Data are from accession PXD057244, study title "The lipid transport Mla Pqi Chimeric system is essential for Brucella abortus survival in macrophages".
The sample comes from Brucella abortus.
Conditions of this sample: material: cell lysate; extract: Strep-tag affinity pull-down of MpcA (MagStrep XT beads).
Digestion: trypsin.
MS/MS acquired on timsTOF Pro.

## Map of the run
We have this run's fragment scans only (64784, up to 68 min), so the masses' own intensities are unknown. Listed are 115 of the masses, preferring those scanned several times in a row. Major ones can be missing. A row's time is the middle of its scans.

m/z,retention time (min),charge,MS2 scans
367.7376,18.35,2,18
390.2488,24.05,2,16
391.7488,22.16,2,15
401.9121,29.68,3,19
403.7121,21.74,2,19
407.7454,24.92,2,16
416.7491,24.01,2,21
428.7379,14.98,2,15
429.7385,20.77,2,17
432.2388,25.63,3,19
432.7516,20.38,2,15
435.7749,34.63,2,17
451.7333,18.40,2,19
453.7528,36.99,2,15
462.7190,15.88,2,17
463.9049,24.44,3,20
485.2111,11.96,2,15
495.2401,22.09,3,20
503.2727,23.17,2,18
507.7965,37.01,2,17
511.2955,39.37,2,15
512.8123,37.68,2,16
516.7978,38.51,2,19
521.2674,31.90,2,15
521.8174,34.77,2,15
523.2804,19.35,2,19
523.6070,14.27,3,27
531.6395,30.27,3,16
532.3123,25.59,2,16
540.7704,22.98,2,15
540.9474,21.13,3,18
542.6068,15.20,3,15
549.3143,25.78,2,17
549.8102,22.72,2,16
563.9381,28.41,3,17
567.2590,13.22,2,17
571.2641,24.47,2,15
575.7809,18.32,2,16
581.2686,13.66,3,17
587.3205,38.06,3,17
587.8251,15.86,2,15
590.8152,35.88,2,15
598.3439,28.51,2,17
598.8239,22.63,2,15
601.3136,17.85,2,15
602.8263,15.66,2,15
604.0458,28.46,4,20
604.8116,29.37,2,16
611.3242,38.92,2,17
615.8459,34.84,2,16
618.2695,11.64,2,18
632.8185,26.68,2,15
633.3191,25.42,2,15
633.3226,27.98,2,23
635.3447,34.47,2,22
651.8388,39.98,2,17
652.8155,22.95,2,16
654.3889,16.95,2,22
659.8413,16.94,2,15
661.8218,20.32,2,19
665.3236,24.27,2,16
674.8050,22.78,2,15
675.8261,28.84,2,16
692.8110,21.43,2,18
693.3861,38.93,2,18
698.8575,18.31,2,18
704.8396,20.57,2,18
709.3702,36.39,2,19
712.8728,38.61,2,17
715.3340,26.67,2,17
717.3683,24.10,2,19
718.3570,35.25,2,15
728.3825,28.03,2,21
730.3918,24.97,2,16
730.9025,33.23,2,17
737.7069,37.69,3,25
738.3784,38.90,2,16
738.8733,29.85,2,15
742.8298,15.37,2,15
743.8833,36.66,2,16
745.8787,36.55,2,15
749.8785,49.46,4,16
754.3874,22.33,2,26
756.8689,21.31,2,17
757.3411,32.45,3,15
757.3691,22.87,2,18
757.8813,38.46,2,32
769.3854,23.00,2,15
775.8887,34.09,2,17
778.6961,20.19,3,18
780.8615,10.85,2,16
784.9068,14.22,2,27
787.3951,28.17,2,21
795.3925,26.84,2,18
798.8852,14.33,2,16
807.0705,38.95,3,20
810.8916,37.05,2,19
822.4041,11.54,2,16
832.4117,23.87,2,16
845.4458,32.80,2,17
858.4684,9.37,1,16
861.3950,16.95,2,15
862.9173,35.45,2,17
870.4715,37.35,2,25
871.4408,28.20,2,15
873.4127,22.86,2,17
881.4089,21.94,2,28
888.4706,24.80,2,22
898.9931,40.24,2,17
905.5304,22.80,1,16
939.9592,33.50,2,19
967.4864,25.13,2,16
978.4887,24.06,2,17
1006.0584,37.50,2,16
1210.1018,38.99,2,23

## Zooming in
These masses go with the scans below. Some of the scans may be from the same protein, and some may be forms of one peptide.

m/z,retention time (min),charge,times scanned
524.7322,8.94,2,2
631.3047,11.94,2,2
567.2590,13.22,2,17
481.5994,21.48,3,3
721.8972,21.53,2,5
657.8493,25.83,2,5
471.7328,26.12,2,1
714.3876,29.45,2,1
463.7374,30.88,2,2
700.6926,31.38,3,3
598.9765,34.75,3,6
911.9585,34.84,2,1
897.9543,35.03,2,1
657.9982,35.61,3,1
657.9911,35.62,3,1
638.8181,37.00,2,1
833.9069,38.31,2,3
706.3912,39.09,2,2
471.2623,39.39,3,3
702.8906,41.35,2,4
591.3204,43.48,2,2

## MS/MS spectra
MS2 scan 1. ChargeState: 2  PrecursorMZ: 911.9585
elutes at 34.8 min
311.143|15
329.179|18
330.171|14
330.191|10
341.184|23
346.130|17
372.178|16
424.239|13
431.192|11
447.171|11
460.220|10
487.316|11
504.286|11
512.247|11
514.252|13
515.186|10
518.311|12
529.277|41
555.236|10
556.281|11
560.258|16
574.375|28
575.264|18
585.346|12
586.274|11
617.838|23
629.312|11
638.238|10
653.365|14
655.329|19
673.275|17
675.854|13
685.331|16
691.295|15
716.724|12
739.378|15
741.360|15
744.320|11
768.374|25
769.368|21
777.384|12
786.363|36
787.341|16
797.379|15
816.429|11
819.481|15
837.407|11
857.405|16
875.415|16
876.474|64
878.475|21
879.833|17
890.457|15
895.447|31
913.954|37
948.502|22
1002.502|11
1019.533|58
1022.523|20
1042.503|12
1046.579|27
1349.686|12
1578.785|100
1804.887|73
Peptide: LMTEDTIAENMASIKR
How sure: 0.90
Protein: Tyrosine--tRNA ligase (tyrS, Q57DI5)
Labelled peaks: 447.17 is int(TEDT), 574.38 is y5, 673.28 is b6-H2O, 691.30 is b6, 739.38 is y13++, 786.36 is b7-H2O, 857.41 is b8-H2O, 875.42 is b8, 948.50 is y8, 1002.50 is y9-NH3, 1019.53 is y9, 1578.79 is y14

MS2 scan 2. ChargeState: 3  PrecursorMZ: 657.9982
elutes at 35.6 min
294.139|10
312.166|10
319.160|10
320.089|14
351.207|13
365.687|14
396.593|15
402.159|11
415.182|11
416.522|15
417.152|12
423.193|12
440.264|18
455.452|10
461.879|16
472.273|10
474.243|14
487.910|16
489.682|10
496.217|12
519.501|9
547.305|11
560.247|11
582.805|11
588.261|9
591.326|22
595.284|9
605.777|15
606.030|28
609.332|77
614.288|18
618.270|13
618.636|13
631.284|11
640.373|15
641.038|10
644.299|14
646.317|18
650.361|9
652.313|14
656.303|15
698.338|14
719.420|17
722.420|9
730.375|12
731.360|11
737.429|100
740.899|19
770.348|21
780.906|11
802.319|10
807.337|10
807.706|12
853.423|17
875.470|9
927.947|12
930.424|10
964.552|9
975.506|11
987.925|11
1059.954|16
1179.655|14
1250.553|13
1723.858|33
Peptide: TFEDGELSENLPTVGVHK
How sure: 0.90
Protein: Tyrosine--tRNA ligase (tyrS, Q57DI5)
Labelled peaks: 415.18 is int(DGEL), 440.26 is y4, 547.31 is y10++, 591.33 is int(PTVGVH), 640.37 is y6, 652.31 is precursor-NH3+++, 719.42 is y7-H2O, 737.43 is y7, 853.42 is y16-H2O++, 964.55 is y9, 1723.86 is y16

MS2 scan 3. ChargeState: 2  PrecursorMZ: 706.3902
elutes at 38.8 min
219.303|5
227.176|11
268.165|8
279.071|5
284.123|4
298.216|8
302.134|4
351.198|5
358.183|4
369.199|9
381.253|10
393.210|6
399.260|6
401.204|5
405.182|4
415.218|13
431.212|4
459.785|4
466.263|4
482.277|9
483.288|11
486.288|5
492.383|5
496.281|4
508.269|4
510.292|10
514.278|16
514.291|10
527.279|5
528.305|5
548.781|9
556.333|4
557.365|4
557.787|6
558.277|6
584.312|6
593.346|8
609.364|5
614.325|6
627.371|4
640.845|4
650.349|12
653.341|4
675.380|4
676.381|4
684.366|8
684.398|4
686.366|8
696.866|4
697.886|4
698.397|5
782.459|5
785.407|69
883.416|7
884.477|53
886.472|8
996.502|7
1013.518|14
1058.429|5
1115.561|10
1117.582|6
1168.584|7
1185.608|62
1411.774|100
Peptide: ILATEVTAMLHGR
How sure: 0.99
Protein: Tyrosine--tRNA ligase (tyrS, Q57DI5)
Labelled peaks: 227.18 is b2, 284.12 is int(ATE-H2O), 298.22 is b3, 302.13 is int(ATE), 369.20 is y3, 381.25 is b4-H2O, 393.21 is y7++, 399.26 is b4, 401.20 is int(ATEV), 415.22 is int(LATE), 431.21 is int(TEVT), 510.29 is b5-H2O, 528.31 is b5, 548.78 is y10-H2O++, 557.79 is y10++, 609.36 is b6-H2O, 627.37 is b6, 640.85 is y12-H2O++, 684.37 is y6, 785.41 is y7, 884.48 is y8, 996.50 is y9-NH3, 1013.52 is y9, 1168.58 is y11-NH3, 1185.61 is y11, 1411.77 is precursor

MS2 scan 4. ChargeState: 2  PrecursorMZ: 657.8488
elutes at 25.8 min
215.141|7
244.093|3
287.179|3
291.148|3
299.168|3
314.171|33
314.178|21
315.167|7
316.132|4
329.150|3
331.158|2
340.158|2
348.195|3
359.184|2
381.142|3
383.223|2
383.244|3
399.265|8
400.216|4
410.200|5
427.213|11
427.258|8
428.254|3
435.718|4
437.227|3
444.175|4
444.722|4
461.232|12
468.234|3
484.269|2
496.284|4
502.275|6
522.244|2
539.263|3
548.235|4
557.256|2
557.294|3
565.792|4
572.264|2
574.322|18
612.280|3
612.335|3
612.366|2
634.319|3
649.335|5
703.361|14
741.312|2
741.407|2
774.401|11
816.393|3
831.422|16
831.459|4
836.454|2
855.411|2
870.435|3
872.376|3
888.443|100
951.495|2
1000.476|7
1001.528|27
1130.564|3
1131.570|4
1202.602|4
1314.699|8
Peptide: LAELGGAEINEAK
How sure: 0.99
Protein: Tyrosine--tRNA ligase (tyrS, Q57DI5)
Labelled peaks: 244.09 is int(NE), 314.17 is b3, 427.26 is b4, 435.72 is y9-H2O++, 444.72 is y9++, 461.23 is y4, 484.27 is b5, 557.29 is y5-NH3, 565.79 is y11++, 574.32 is y5, 612.34 is b7, 649.34 is precursor-NH3++, 703.36 is y6, 774.40 is y7, 831.42 is y8, 836.45 is b9-H2O, 870.44 is y9-H2O, 888.44 is y9, 951.50 is b10-NH3, 1001.53 is y10, 1130.56 is y11, 1131.57 is y11 13C

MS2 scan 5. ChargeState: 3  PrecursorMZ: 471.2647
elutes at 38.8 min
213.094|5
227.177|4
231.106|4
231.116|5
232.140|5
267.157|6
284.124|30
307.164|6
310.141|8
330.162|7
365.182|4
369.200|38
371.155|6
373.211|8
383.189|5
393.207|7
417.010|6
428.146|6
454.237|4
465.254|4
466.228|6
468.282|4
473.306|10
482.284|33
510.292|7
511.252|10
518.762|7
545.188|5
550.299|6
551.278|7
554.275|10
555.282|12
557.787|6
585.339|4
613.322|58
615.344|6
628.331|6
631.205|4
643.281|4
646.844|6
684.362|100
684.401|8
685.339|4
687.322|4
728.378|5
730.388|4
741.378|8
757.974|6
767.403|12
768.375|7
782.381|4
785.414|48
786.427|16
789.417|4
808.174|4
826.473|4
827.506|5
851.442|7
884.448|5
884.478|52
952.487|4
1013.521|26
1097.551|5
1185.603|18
Same neutral mass as scan 3, at another charge and at about the same time. Recurring here: that scan's y3, y6, y7, y7++, y8, y9, y10++ and y11.
Peptide: ILATEVTAMLHGR
How sure: 0.99
Protein: Tyrosine--tRNA ligase (tyrS, Q57DI5)
Labelled peaks: 227.18 is b2, 232.14 is y2, 307.16 is y5++, 369.20 is y3, 393.21 is y7++, 465.25 is precursor-H2O+++, 482.28 is y4, 510.29 is b5-H2O, 557.79 is y10++, 613.32 is y5, 684.36 is y6, 767.40 is y7-H2O, 768.38 is y7-NH3, 785.41 is y7, 884.48 is y8, 1013.52 is y9, 1097.55 is y10-NH3, 1185.60 is y11

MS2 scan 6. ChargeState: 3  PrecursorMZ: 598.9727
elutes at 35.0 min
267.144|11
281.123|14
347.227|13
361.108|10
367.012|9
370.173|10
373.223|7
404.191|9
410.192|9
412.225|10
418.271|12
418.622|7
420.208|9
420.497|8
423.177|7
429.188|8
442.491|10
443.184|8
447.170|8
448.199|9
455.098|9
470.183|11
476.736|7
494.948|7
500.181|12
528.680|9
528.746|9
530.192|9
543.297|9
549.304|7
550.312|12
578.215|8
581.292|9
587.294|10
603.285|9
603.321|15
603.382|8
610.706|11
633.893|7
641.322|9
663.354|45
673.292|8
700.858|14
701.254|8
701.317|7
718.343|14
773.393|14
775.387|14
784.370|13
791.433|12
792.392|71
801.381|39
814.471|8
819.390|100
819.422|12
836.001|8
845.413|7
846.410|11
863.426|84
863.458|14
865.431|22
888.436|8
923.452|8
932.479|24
Peptide: KLMTEDTIAENMASIK
How sure: 0.99
Protein: Tyrosine--tRNA ligase (tyrS, Q57DI5)
Labelled peaks: 347.23 is y3, 373.22 is b3, 410.19 is b7++, 418.27 is y4, 447.17 is int(TEDT), 549.30 is y5, 603.32 is b5, 663.35 is y6, 701.32 is b6-NH3, 718.34 is b6, 792.39 is y7, 801.38 is b7-H2O, 819.39 is b7, 845.41 is y8-H2O, 846.41 is y8-NH3, 863.43 is y8, 932.48 is b8

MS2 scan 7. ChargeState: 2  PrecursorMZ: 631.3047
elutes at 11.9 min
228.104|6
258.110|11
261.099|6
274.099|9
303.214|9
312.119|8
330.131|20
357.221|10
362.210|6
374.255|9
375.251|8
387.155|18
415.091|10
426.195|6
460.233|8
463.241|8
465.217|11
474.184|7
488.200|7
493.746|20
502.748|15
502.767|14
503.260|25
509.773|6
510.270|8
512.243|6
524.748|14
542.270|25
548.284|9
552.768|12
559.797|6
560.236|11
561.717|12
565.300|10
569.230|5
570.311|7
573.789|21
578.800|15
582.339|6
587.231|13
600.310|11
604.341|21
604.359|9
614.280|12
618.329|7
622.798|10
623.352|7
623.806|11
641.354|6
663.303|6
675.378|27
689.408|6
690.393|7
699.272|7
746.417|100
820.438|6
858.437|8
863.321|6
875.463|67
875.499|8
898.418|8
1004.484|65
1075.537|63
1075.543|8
Peptide: DAAEEAAETARK
How sure: 0.99
Protein: Tyrosine--tRNA ligase (tyrS, Q57DI5)
Labelled peaks: 258.11 is b3, 303.21 is y2, 312.12 is int(AEE-H2O), 330.13 is int(AEE), 357.22 is y3-NH3, 374.26 is y3, 387.16 is b4, 493.75 is y9-H2O++, 502.75 is y9++, 569.23 is b6-H2O, 573.79 is y11++, 587.23 is b6, 604.34 is y5, 622.80 is precursor-NH3++, 675.38 is y6, 746.42 is y7, 858.44 is y8-NH3, 875.46 is y8, 1004.48 is y9, 1075.54 is y10

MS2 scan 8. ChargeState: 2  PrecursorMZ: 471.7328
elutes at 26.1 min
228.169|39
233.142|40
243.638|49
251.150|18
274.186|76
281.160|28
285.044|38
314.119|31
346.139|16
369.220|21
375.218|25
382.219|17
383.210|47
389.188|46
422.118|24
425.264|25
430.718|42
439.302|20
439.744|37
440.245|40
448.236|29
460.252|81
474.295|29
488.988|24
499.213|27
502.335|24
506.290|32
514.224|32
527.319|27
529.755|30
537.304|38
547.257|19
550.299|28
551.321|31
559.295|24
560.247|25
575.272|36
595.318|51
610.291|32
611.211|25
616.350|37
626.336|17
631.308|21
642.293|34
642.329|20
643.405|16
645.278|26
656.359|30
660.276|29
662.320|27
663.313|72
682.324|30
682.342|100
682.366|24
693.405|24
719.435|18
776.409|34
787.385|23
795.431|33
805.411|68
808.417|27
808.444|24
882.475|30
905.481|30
Peptide: M(ox)LSFDSVK
How sure: 0.90
Protein: Tyrosine--tRNA ligase (tyrS, Q57DI5)
Labelled peaks: 228.17 is y2-H2O, 448.24 is y4, 595.32 is y5, 682.34 is y6, 795.43 is y7

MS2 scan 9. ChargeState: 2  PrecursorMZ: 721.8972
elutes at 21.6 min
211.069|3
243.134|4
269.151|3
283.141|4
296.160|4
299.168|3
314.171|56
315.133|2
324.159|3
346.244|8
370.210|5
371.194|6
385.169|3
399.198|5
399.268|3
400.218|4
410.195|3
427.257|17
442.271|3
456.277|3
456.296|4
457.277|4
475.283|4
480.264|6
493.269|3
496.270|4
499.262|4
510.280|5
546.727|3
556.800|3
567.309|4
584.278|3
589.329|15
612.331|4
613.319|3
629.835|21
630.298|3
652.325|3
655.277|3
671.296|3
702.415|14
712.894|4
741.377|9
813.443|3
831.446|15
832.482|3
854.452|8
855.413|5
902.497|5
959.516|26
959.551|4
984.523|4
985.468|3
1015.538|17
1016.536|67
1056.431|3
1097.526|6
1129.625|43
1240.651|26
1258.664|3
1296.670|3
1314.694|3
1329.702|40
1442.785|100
Compared with scan 4, the neutral mass is about 128.10 Da heavier. Recurring here: scan 4's b3, b4 and b7. Shifted by that mass: that scan's y4 to 589.33 (y5 here), y5 to 702.42 (y6 here), y6 to 831.45 (y7 here), y7 to 902.50 (y8 here), y8 to 959.52 (y9 here).
Peptide: LAELGGAEINEAKK
How sure: 0.99
Protein: Tyrosine--tRNA ligase (tyrS, Q57DI5)
Labelled peaks: 243.13 is int(EL), 296.16 is b3-H2O, 299.17 is int(LGGA), 314.17 is b3, 346.24 is y3, 371.19 is int(AELG), 427.26 is b4, 457.28 is y4-H2O, 475.28 is y4, 480.26 is y9++, 556.80 is y11-NH3++, 589.33 is y5, 612.33 is b7, 629.84 is y12++, 702.42 is y6, 712.89 is precursor-H2O++, 741.38 is b8, 813.44 is y7-H2O, 831.45 is y7, 854.45 is b9, 902.50 is y8, 959.52 is y9, 1016.54 is y10, 1129.63 is y11, 1240.65 is y12-H2O, 1258.66 is y12, 1296.67 is b13, 1329.70 is y13, 1442.79 is precursor

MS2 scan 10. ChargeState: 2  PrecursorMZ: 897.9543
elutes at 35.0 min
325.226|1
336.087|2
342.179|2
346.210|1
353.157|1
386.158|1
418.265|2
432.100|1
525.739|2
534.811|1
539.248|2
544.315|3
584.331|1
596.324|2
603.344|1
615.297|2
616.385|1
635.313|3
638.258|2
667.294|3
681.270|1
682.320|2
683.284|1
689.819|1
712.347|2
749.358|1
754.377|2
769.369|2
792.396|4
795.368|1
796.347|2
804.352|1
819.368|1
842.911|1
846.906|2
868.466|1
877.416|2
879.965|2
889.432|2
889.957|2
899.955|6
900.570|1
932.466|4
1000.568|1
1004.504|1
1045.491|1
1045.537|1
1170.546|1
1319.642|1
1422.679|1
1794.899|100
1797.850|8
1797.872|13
The same neutral mass as scan 6, at another charge and at about the same time. Shared peaks include that scan's b8, y4 and y7.
Peptide: KLMTEDTIAENMASIK
How sure: 0.90
Protein: Tyrosine--tRNA ligase (tyrS, Q57DI5)
Labelled peaks: 418.27 is y4, 615.30 is b11-NH3++, 792.40 is y7, 889.43 is precursor-NH3++, 932.47 is b8, 1422.68 is y13, 1794.90 is precursor

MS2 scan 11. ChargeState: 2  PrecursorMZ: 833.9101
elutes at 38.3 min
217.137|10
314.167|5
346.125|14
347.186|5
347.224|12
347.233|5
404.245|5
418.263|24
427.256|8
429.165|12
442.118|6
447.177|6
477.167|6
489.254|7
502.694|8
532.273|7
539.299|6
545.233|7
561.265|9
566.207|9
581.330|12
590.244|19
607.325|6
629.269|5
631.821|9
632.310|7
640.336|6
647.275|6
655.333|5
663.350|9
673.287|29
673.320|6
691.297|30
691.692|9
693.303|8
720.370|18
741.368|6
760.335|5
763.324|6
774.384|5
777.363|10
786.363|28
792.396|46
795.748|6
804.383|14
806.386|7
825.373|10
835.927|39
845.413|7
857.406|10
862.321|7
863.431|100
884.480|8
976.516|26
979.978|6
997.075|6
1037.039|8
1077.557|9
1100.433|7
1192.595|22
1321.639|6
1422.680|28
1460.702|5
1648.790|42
Relative to scan 10, the neutral mass is about 128.09 Da lighter. Shared peaks include scan 10's y4, y7 and y13. Shifted by that mass: scan 10's b8 to 804.38 (b7 here).
Peptide: LMTEDTIAENMASIK
How sure: 0.99
Protein: Tyrosine--tRNA ligase (tyrS, Q57DI5)
Labelled peaks: 217.14 is a2, 346.13 is int(TED), 347.23 is y3, 418.26 is y4, 477.17 is int(MTED), 532.27 is y5-NH3, 590.24 is b5, 663.35 is y6, 673.29 is b6-H2O, 691.30 is b6, 774.38 is y7-H2O, 777.36 is y14++, 786.36 is b7-H2O, 792.40 is y7, 804.38 is b7, 845.41 is y8-H2O, 857.41 is b8-H2O, 863.43 is y8, 976.52 is y9, 1077.56 is y10, 1192.60 is y11, 1321.64 is y12, 1422.68 is y13

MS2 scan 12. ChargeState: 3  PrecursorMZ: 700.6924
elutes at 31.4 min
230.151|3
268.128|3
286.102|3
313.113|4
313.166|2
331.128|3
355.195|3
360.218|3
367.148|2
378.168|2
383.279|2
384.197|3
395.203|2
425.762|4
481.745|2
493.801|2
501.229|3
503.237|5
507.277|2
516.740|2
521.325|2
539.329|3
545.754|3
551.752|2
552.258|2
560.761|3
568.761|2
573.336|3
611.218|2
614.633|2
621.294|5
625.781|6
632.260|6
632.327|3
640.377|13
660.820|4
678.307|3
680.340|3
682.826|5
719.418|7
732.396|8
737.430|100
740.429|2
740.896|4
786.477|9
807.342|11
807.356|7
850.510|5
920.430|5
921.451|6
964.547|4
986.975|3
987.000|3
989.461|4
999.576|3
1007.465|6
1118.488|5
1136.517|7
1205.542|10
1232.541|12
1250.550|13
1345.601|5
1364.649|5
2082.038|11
Compared with scan 2, this peptide measures about 128.08 Da heavier. Recurring here: scan 2's y6, y7 and y9.
Peptide: KTFEDGELSENLPTVGVHK
How sure: 0.99
Protein: Tyrosine--tRNA ligase (tyrS, Q57DI5)
Labelled peaks: 230.15 is b2, 355.20 is int(PTVG), 360.22 is y7-H2O++, 378.17 is int(TFE), 425.76 is y8++, 539.33 is y5, 568.76 is b10++, 621.29 is b5, 625.78 is b11++, 640.38 is y6, 678.31 is b6, 719.42 is y7-H2O, 737.43 is y7, 807.36 is b7, 850.51 is y8, 920.43 is b8, 964.55 is y9, 989.46 is b9-H2O, 1007.47 is b9, 1118.49 is b10-H2O, 1136.52 is b10, 1232.54 is b11-H2O, 1250.55 is b11, 1345.60 is b12-H2O

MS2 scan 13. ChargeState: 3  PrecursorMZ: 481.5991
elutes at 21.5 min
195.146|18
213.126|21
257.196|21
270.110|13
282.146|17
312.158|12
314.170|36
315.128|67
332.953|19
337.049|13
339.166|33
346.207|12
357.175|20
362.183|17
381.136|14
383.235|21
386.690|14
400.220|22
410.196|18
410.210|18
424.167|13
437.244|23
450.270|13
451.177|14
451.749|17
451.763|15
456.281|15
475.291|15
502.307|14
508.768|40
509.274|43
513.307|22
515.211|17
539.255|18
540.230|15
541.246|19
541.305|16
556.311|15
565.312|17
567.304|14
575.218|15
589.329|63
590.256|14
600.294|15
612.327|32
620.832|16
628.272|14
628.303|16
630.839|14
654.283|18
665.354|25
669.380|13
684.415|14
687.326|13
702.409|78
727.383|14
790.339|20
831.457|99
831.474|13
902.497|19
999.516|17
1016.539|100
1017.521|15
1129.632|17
Same neutral mass as scan 9, at another charge and at about the same time. The peaks in common include that scan's b7, y4, y5, y6, y7, y8, y10 and y11.
Peptide: LAELGGAEINEAKK
How sure: 0.99
Protein: Tyrosine--tRNA ligase (tyrS, Q57DI5)
Labelled peaks: 257.20 is y2-H2O, 314.17 is b3, 315.13 is int(NEA), 339.17 is int(EIN-H2O), 357.18 is int(EIN), 451.75 is y8++, 475.29 is y4, 508.77 is y10++, 509.27 is y10++ 13C, 541.31 is b6, 556.31 is y11-H2O++, 565.31 is y11++, 589.33 is y5, 612.33 is b7, 620.83 is y12-H2O++, 665.35 is y13++, 684.42 is y6-H2O, 702.41 is y6, 831.46 is y7, 902.50 is y8, 999.52 is y10-NH3, 1016.54 is y10, 1129.63 is y11

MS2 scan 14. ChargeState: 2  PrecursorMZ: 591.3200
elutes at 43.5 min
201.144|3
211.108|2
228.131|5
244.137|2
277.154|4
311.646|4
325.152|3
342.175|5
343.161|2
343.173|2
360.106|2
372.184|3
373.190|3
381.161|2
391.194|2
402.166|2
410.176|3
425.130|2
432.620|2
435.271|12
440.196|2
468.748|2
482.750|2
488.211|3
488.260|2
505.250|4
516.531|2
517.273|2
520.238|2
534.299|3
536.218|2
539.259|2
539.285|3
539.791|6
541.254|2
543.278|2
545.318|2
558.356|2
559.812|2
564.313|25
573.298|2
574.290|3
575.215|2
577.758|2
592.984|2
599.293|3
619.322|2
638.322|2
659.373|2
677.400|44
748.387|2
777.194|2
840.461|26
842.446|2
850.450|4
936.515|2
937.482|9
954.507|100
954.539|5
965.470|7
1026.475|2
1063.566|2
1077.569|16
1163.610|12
Peptide: NINYLEFLR
How sure: 0.99
Protein: Tyrosine--tRNA ligase (tyrS, Q57DI5)
Labelled peaks: 211.11 is b2-NH3, 228.13 is b2, 277.15 is int(YL), 325.15 is b3-NH3, 342.18 is b3, 435.27 is y3, 468.75 is y7-H2O++, 488.21 is b4-NH3, 505.25 is b4, 520.24 is int(NYLE), 534.30 is y8++, 564.31 is y4, 677.40 is y5, 840.46 is y6, 937.48 is y7-NH3, 954.51 is y7

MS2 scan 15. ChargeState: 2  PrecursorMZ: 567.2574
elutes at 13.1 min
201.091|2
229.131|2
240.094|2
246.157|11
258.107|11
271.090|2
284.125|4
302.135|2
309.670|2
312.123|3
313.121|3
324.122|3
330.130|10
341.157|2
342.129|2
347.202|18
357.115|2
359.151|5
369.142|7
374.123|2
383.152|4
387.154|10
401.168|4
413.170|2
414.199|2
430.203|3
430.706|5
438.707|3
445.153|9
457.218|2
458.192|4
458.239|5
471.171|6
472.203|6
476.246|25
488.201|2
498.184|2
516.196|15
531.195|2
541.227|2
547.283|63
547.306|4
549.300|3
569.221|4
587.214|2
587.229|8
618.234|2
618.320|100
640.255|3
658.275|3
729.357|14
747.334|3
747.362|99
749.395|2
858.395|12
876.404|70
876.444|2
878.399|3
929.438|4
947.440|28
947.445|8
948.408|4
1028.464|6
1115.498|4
Compared with scan 7, the neutral mass is about 128.09 Da lighter. The peaks in common include that scan's b3, b4 and b6. Shifted by that mass: that scan's y3 to 246.16 (y2 here), y5 to 476.25 (y4 here), y6 to 547.28 (y5 here), y7 to 618.32 (y6 here), y8 to 747.36 (y7 here).
Peptide: DAAEEAAETAR
How sure: 0.99
Protein: Tyrosine--tRNA ligase (tyrS, Q57DI5)
Labelled peaks: 229.13 is y2-NH3, 240.09 is b3-H2O, 246.16 is y2, 258.11 is b3, 284.13 is int(AET-H2O), 302.14 is int(AET), 309.67 is y6++, 330.13 is int(AEE), 347.20 is y3, 369.14 is b4-H2O, 387.15 is b4, 401.17 is int(AAEE), 438.71 is y8++, 458.24 is y4-H2O, 476.25 is y4, 488.20 is a5, 498.18 is b5-H2O, 516.20 is b5, 547.28 is y5, 569.22 is b6-H2O, 587.23 is b6, 618.32 is y6, 640.26 is b7-H2O, 658.28 is b7, 729.36 is y7-H2O, 747.36 is y7, 858.40 is y8-H2O, 876.40 is y8, 929.44 is y9-H2O, 947.45 is y9

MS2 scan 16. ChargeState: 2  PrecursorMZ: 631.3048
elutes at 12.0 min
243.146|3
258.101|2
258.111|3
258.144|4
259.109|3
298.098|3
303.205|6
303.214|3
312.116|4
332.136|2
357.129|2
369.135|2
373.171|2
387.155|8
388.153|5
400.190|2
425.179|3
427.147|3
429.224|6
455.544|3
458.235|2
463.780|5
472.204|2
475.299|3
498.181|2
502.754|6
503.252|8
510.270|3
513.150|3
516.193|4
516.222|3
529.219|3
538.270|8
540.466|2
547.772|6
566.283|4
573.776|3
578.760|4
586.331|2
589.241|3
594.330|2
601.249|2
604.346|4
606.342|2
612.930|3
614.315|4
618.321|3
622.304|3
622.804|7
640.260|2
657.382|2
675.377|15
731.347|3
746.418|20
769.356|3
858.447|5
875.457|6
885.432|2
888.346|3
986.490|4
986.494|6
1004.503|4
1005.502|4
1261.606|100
The same precursor as scan 7 and at about the same time. Shared peaks include scan 7's b4, y2, y5, y6, y7, y8, y9 and y9++.
Peptide: DAAEEAAETARK
How sure: 0.99
Protein: Tyrosine--tRNA ligase (tyrS, Q57DI5)
Labelled peaks: 258.11 is b3, 303.21 is y2, 369.14 is b4-H2O, 373.17 is int(AAET), 387.16 is b4, 429.22 is y8-H2O++, 458.24 is int(ETAR), 475.30 is y4, 498.18 is b5-H2O, 502.75 is y9++, 503.25 is y9++ 13C, 516.19 is b5, 538.27 is y10++, 586.33 is y5-H2O, 604.35 is y5, 622.30 is precursor-H2O++, 640.26 is b7-H2O, 675.38 is y6, 746.42 is y7, 875.46 is y8, 986.49 is y9-H2O, 1004.50 is y9, 1005.50 is y9 13C, 1261.61 is precursor

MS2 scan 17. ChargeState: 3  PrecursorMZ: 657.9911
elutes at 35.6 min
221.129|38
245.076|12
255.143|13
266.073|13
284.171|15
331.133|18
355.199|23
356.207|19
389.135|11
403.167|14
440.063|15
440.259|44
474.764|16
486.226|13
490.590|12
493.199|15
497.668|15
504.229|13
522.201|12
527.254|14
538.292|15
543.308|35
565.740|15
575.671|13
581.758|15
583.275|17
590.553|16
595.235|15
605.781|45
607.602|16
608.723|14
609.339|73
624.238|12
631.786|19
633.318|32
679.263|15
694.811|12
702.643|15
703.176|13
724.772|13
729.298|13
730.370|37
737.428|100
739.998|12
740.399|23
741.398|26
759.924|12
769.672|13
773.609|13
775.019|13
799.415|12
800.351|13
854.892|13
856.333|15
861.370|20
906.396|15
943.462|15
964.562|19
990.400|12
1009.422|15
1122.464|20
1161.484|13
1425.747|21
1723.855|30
Same precursor as scan 2 and at about the same time. Shared peaks include scan 2's y4, y7, y9 and y16.
Peptide: TFEDGELSENLPTVGVHK
How sure: 0.90
Protein: Tyrosine--tRNA ligase (tyrS, Q57DI5)
Labelled peaks: 221.13 is a2, 284.17 is y2, 355.20 is int(PTVG), 440.26 is y4, 493.20 is b4, 538.29 is y10-H2O++, 679.26 is b6, 737.43 is y7, 740.40 is y14++, 861.37 is b8-H2O, 964.56 is y9, 990.40 is b9-H2O, 1122.46 is b10, 1723.86 is y16

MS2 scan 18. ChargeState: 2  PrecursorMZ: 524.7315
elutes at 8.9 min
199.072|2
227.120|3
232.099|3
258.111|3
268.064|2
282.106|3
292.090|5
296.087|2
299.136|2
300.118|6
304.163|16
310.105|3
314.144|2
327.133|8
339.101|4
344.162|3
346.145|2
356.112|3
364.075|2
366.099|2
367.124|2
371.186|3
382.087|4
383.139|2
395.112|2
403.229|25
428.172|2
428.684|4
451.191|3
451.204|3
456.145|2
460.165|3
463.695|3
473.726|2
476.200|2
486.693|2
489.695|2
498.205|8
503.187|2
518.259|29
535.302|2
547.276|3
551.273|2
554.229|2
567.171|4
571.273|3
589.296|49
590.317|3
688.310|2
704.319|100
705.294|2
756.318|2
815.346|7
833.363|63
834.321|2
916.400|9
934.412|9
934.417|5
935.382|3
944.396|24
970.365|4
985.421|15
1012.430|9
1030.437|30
Peptide: NTEDADVER
How sure: 0.99
Protein: Tyrosine--tRNA ligase (tyrS, Q57DI5)
Labelled peaks: 199.07 is b2-NH3, 304.16 is y2, 327.13 is b3-H2O, 403.23 is y3, 460.17 is b4, 518.26 is y4, 571.27 is y5-H2O, 589.30 is y5, 704.32 is y6, 815.35 is y7-H2O, 833.36 is y7, 916.40 is y8-H2O, 934.41 is y8

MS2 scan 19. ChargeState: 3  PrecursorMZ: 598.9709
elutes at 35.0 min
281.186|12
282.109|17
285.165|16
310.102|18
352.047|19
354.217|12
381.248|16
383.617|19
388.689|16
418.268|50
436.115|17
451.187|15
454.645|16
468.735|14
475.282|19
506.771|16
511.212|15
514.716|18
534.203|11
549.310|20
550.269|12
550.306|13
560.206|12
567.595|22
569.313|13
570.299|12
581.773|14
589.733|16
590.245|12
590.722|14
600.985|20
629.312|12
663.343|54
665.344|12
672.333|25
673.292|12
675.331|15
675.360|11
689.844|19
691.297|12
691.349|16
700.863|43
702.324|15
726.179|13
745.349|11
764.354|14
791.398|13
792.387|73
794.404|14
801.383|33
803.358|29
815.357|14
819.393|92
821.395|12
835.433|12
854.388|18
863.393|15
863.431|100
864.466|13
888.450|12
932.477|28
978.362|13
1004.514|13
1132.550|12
Same neutral mass as scan 10, at another charge and at about the same time. Recurring here: that scan's b8, y4 and y7.
Peptide: KLMTEDTIAENMASIK
How sure: 0.90
Protein: Tyrosine--tRNA ligase (tyrS, Q57DI5)
Labelled peaks: 418.27 is y4, 549.31 is y5, 663.34 is y6, 791.40 is a7, 792.39 is y7, 801.38 is b7-H2O, 819.39 is b7, 863.43 is y8, 932.48 is b8, 1132.55 is b10

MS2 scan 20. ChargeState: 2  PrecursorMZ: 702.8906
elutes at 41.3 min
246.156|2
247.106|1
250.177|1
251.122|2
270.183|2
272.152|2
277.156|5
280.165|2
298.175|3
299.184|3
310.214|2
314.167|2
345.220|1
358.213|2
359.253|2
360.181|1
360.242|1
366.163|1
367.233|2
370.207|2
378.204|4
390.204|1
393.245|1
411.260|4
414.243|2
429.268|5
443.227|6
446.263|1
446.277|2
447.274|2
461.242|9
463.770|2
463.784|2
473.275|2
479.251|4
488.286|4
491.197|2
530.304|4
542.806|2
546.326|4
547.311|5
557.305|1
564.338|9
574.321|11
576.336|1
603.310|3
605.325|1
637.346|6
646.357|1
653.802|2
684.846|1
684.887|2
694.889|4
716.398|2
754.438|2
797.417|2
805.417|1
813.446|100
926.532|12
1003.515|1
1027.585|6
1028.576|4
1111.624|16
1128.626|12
Peptide: LYTTLPLDEIAR
How sure: 0.99
Protein: Tyrosine--tRNA ligase (tyrS, Q57DI5)
Labelled peaks: 246.16 is y2, 277.16 is b2, 378.20 is b3, 461.24 is b4-H2O, 463.77 is y8++, 479.25 is b4, 488.29 is y4, 574.32 is b5-H2O, 603.31 is y5, 637.35 is y11-H2O++, 646.36 is y11++, 716.40 is y6, 813.45 is y7, 926.53 is y8, 1027.59 is y9, 1128.63 is y10

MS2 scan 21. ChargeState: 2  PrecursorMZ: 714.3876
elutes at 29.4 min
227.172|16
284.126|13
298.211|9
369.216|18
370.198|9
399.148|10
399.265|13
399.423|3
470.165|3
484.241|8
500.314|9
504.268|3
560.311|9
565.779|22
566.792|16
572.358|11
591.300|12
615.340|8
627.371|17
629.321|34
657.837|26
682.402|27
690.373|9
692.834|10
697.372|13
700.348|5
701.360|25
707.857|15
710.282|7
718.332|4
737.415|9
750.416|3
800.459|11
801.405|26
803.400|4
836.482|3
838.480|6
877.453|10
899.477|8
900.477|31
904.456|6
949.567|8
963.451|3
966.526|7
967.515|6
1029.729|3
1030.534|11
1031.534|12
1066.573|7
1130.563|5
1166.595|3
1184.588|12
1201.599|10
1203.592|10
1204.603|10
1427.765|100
Against scan 5, the neutral mass is about 15.99 Da heavier. Shared peaks include that scan's b2. Moved by the same mass, divided by the ion's charge: scan 5's y5 to 629.32, y6 to 700.35, y7 to 801.41, y8 to 900.48, y10++ to 565.78.
Peptide: ILATEVTAM(ox)LHGR
How sure: 0.99
Protein: Tyrosine--tRNA ligase (tyrS, Q57DI5)
Labelled peaks: 227.17 is b2, 298.21 is b3, 399.27 is b4, 565.78 is y10++, 627.37 is b6, 629.32 is y5, 657.84 is y12++, 700.35 is y6, 801.41 is y7, 900.48 is y8, 1130.56 is y10, 1184.59 is y11-NH3, 1201.60 is y11, 1427.77 is precursor

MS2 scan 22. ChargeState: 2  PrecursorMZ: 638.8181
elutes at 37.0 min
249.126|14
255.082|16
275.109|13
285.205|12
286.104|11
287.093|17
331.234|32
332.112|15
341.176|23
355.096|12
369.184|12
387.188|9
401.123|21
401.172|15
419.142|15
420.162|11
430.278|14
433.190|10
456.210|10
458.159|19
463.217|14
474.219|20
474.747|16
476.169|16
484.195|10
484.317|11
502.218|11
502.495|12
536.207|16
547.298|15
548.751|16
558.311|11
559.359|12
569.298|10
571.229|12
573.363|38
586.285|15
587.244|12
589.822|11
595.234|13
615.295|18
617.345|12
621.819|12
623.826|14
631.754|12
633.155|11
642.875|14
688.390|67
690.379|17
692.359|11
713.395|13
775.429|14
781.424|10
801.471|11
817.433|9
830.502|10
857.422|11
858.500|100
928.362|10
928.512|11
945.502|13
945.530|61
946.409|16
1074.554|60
Peptide: SDESGLDELLAK
How sure: 0.99
Protein: Tyrosine--tRNA ligase (tyrS, Q57DI5)
Labelled peaks: 331.23 is y3, 332.11 is b3, 387.19 is int(ESGL), 401.12 is b4-H2O, 419.14 is b4, 458.16 is b5-H2O, 476.17 is b5, 571.23 is b6-H2O, 573.36 is y5, 586.29 is y11-H2O++, 688.39 is y6, 801.47 is y7, 858.50 is y8, 928.51 is y9-NH3, 945.53 is y9, 946.41 is b9, 1074.55 is y10

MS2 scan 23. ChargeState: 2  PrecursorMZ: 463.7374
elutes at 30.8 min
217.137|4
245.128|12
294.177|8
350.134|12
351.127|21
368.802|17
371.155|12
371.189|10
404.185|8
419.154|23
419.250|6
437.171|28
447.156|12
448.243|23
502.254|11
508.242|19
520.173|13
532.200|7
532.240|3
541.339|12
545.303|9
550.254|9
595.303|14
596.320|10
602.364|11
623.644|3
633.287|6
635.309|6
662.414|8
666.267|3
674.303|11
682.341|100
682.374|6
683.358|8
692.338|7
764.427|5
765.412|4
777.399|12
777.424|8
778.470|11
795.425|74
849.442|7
Compared with scan 8, this peptide measures about 15.99 Da lighter. Shared peaks include that scan's y4, y5, y6 and y7.
Peptide: MLSFDSVK
How sure: 0.99
Protein: Tyrosine--tRNA ligase (tyrS, Q57DI5)
Labelled peaks: 217.14 is a2, 245.13 is b2, 350.13 is int(SFD), 448.24 is y4, 595.30 is y5, 682.34 is y6, 777.42 is y7-H2O, 795.43 is y7

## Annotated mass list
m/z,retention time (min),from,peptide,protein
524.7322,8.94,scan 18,NTEDADVER,tyrS
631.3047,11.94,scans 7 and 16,DAAEEAAETARK,tyrS
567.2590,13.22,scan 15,DAAEEAAETAR,tyrS
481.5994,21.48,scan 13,LAELGGAEINEAKK,tyrS
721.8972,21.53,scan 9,LAELGGAEINEAKK,tyrS
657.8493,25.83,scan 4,LAELGGAEINEAK,tyrS
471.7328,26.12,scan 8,M(ox)LSFDSVK,tyrS
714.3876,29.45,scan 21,ILATEVTAM(ox)LHGR,tyrS
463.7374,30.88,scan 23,MLSFDSVK,tyrS
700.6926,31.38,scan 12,KTFEDGELSENLPTVGVHK,tyrS
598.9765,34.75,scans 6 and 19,KLMTEDTIAENMASIK,tyrS
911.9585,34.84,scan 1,LMTEDTIAENMASIKR,tyrS
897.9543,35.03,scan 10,KLMTEDTIAENMASIK,tyrS
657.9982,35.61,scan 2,TFEDGELSENLPTVGVHK,tyrS
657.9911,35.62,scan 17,TFEDGELSENLPTVGVHK,tyrS
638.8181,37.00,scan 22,SDESGLDELLAK,tyrS
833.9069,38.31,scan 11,LMTEDTIAENMASIK,tyrS
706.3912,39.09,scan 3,ILATEVTAMLHGR,tyrS
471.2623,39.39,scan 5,ILATEVTAMLHGR,tyrS
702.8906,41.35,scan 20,LYTTLPLDEIAR,tyrS
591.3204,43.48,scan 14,NINYLEFLR,tyrS

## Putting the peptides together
- Scans 1, 2, 3, 4, 5, 6, 7, 8, 9, 10, 11, 12, 13, 14, 15, 16, 17, 18, 19, 20, 21, 22 and 23: 15 peptides of Tyrosine--tRNA ligase (tyrS, Q57DI5). These scans cover residues 22-33, 92-108, 134-142, 153-160, 263-271 and 275-343 of its 417 residues.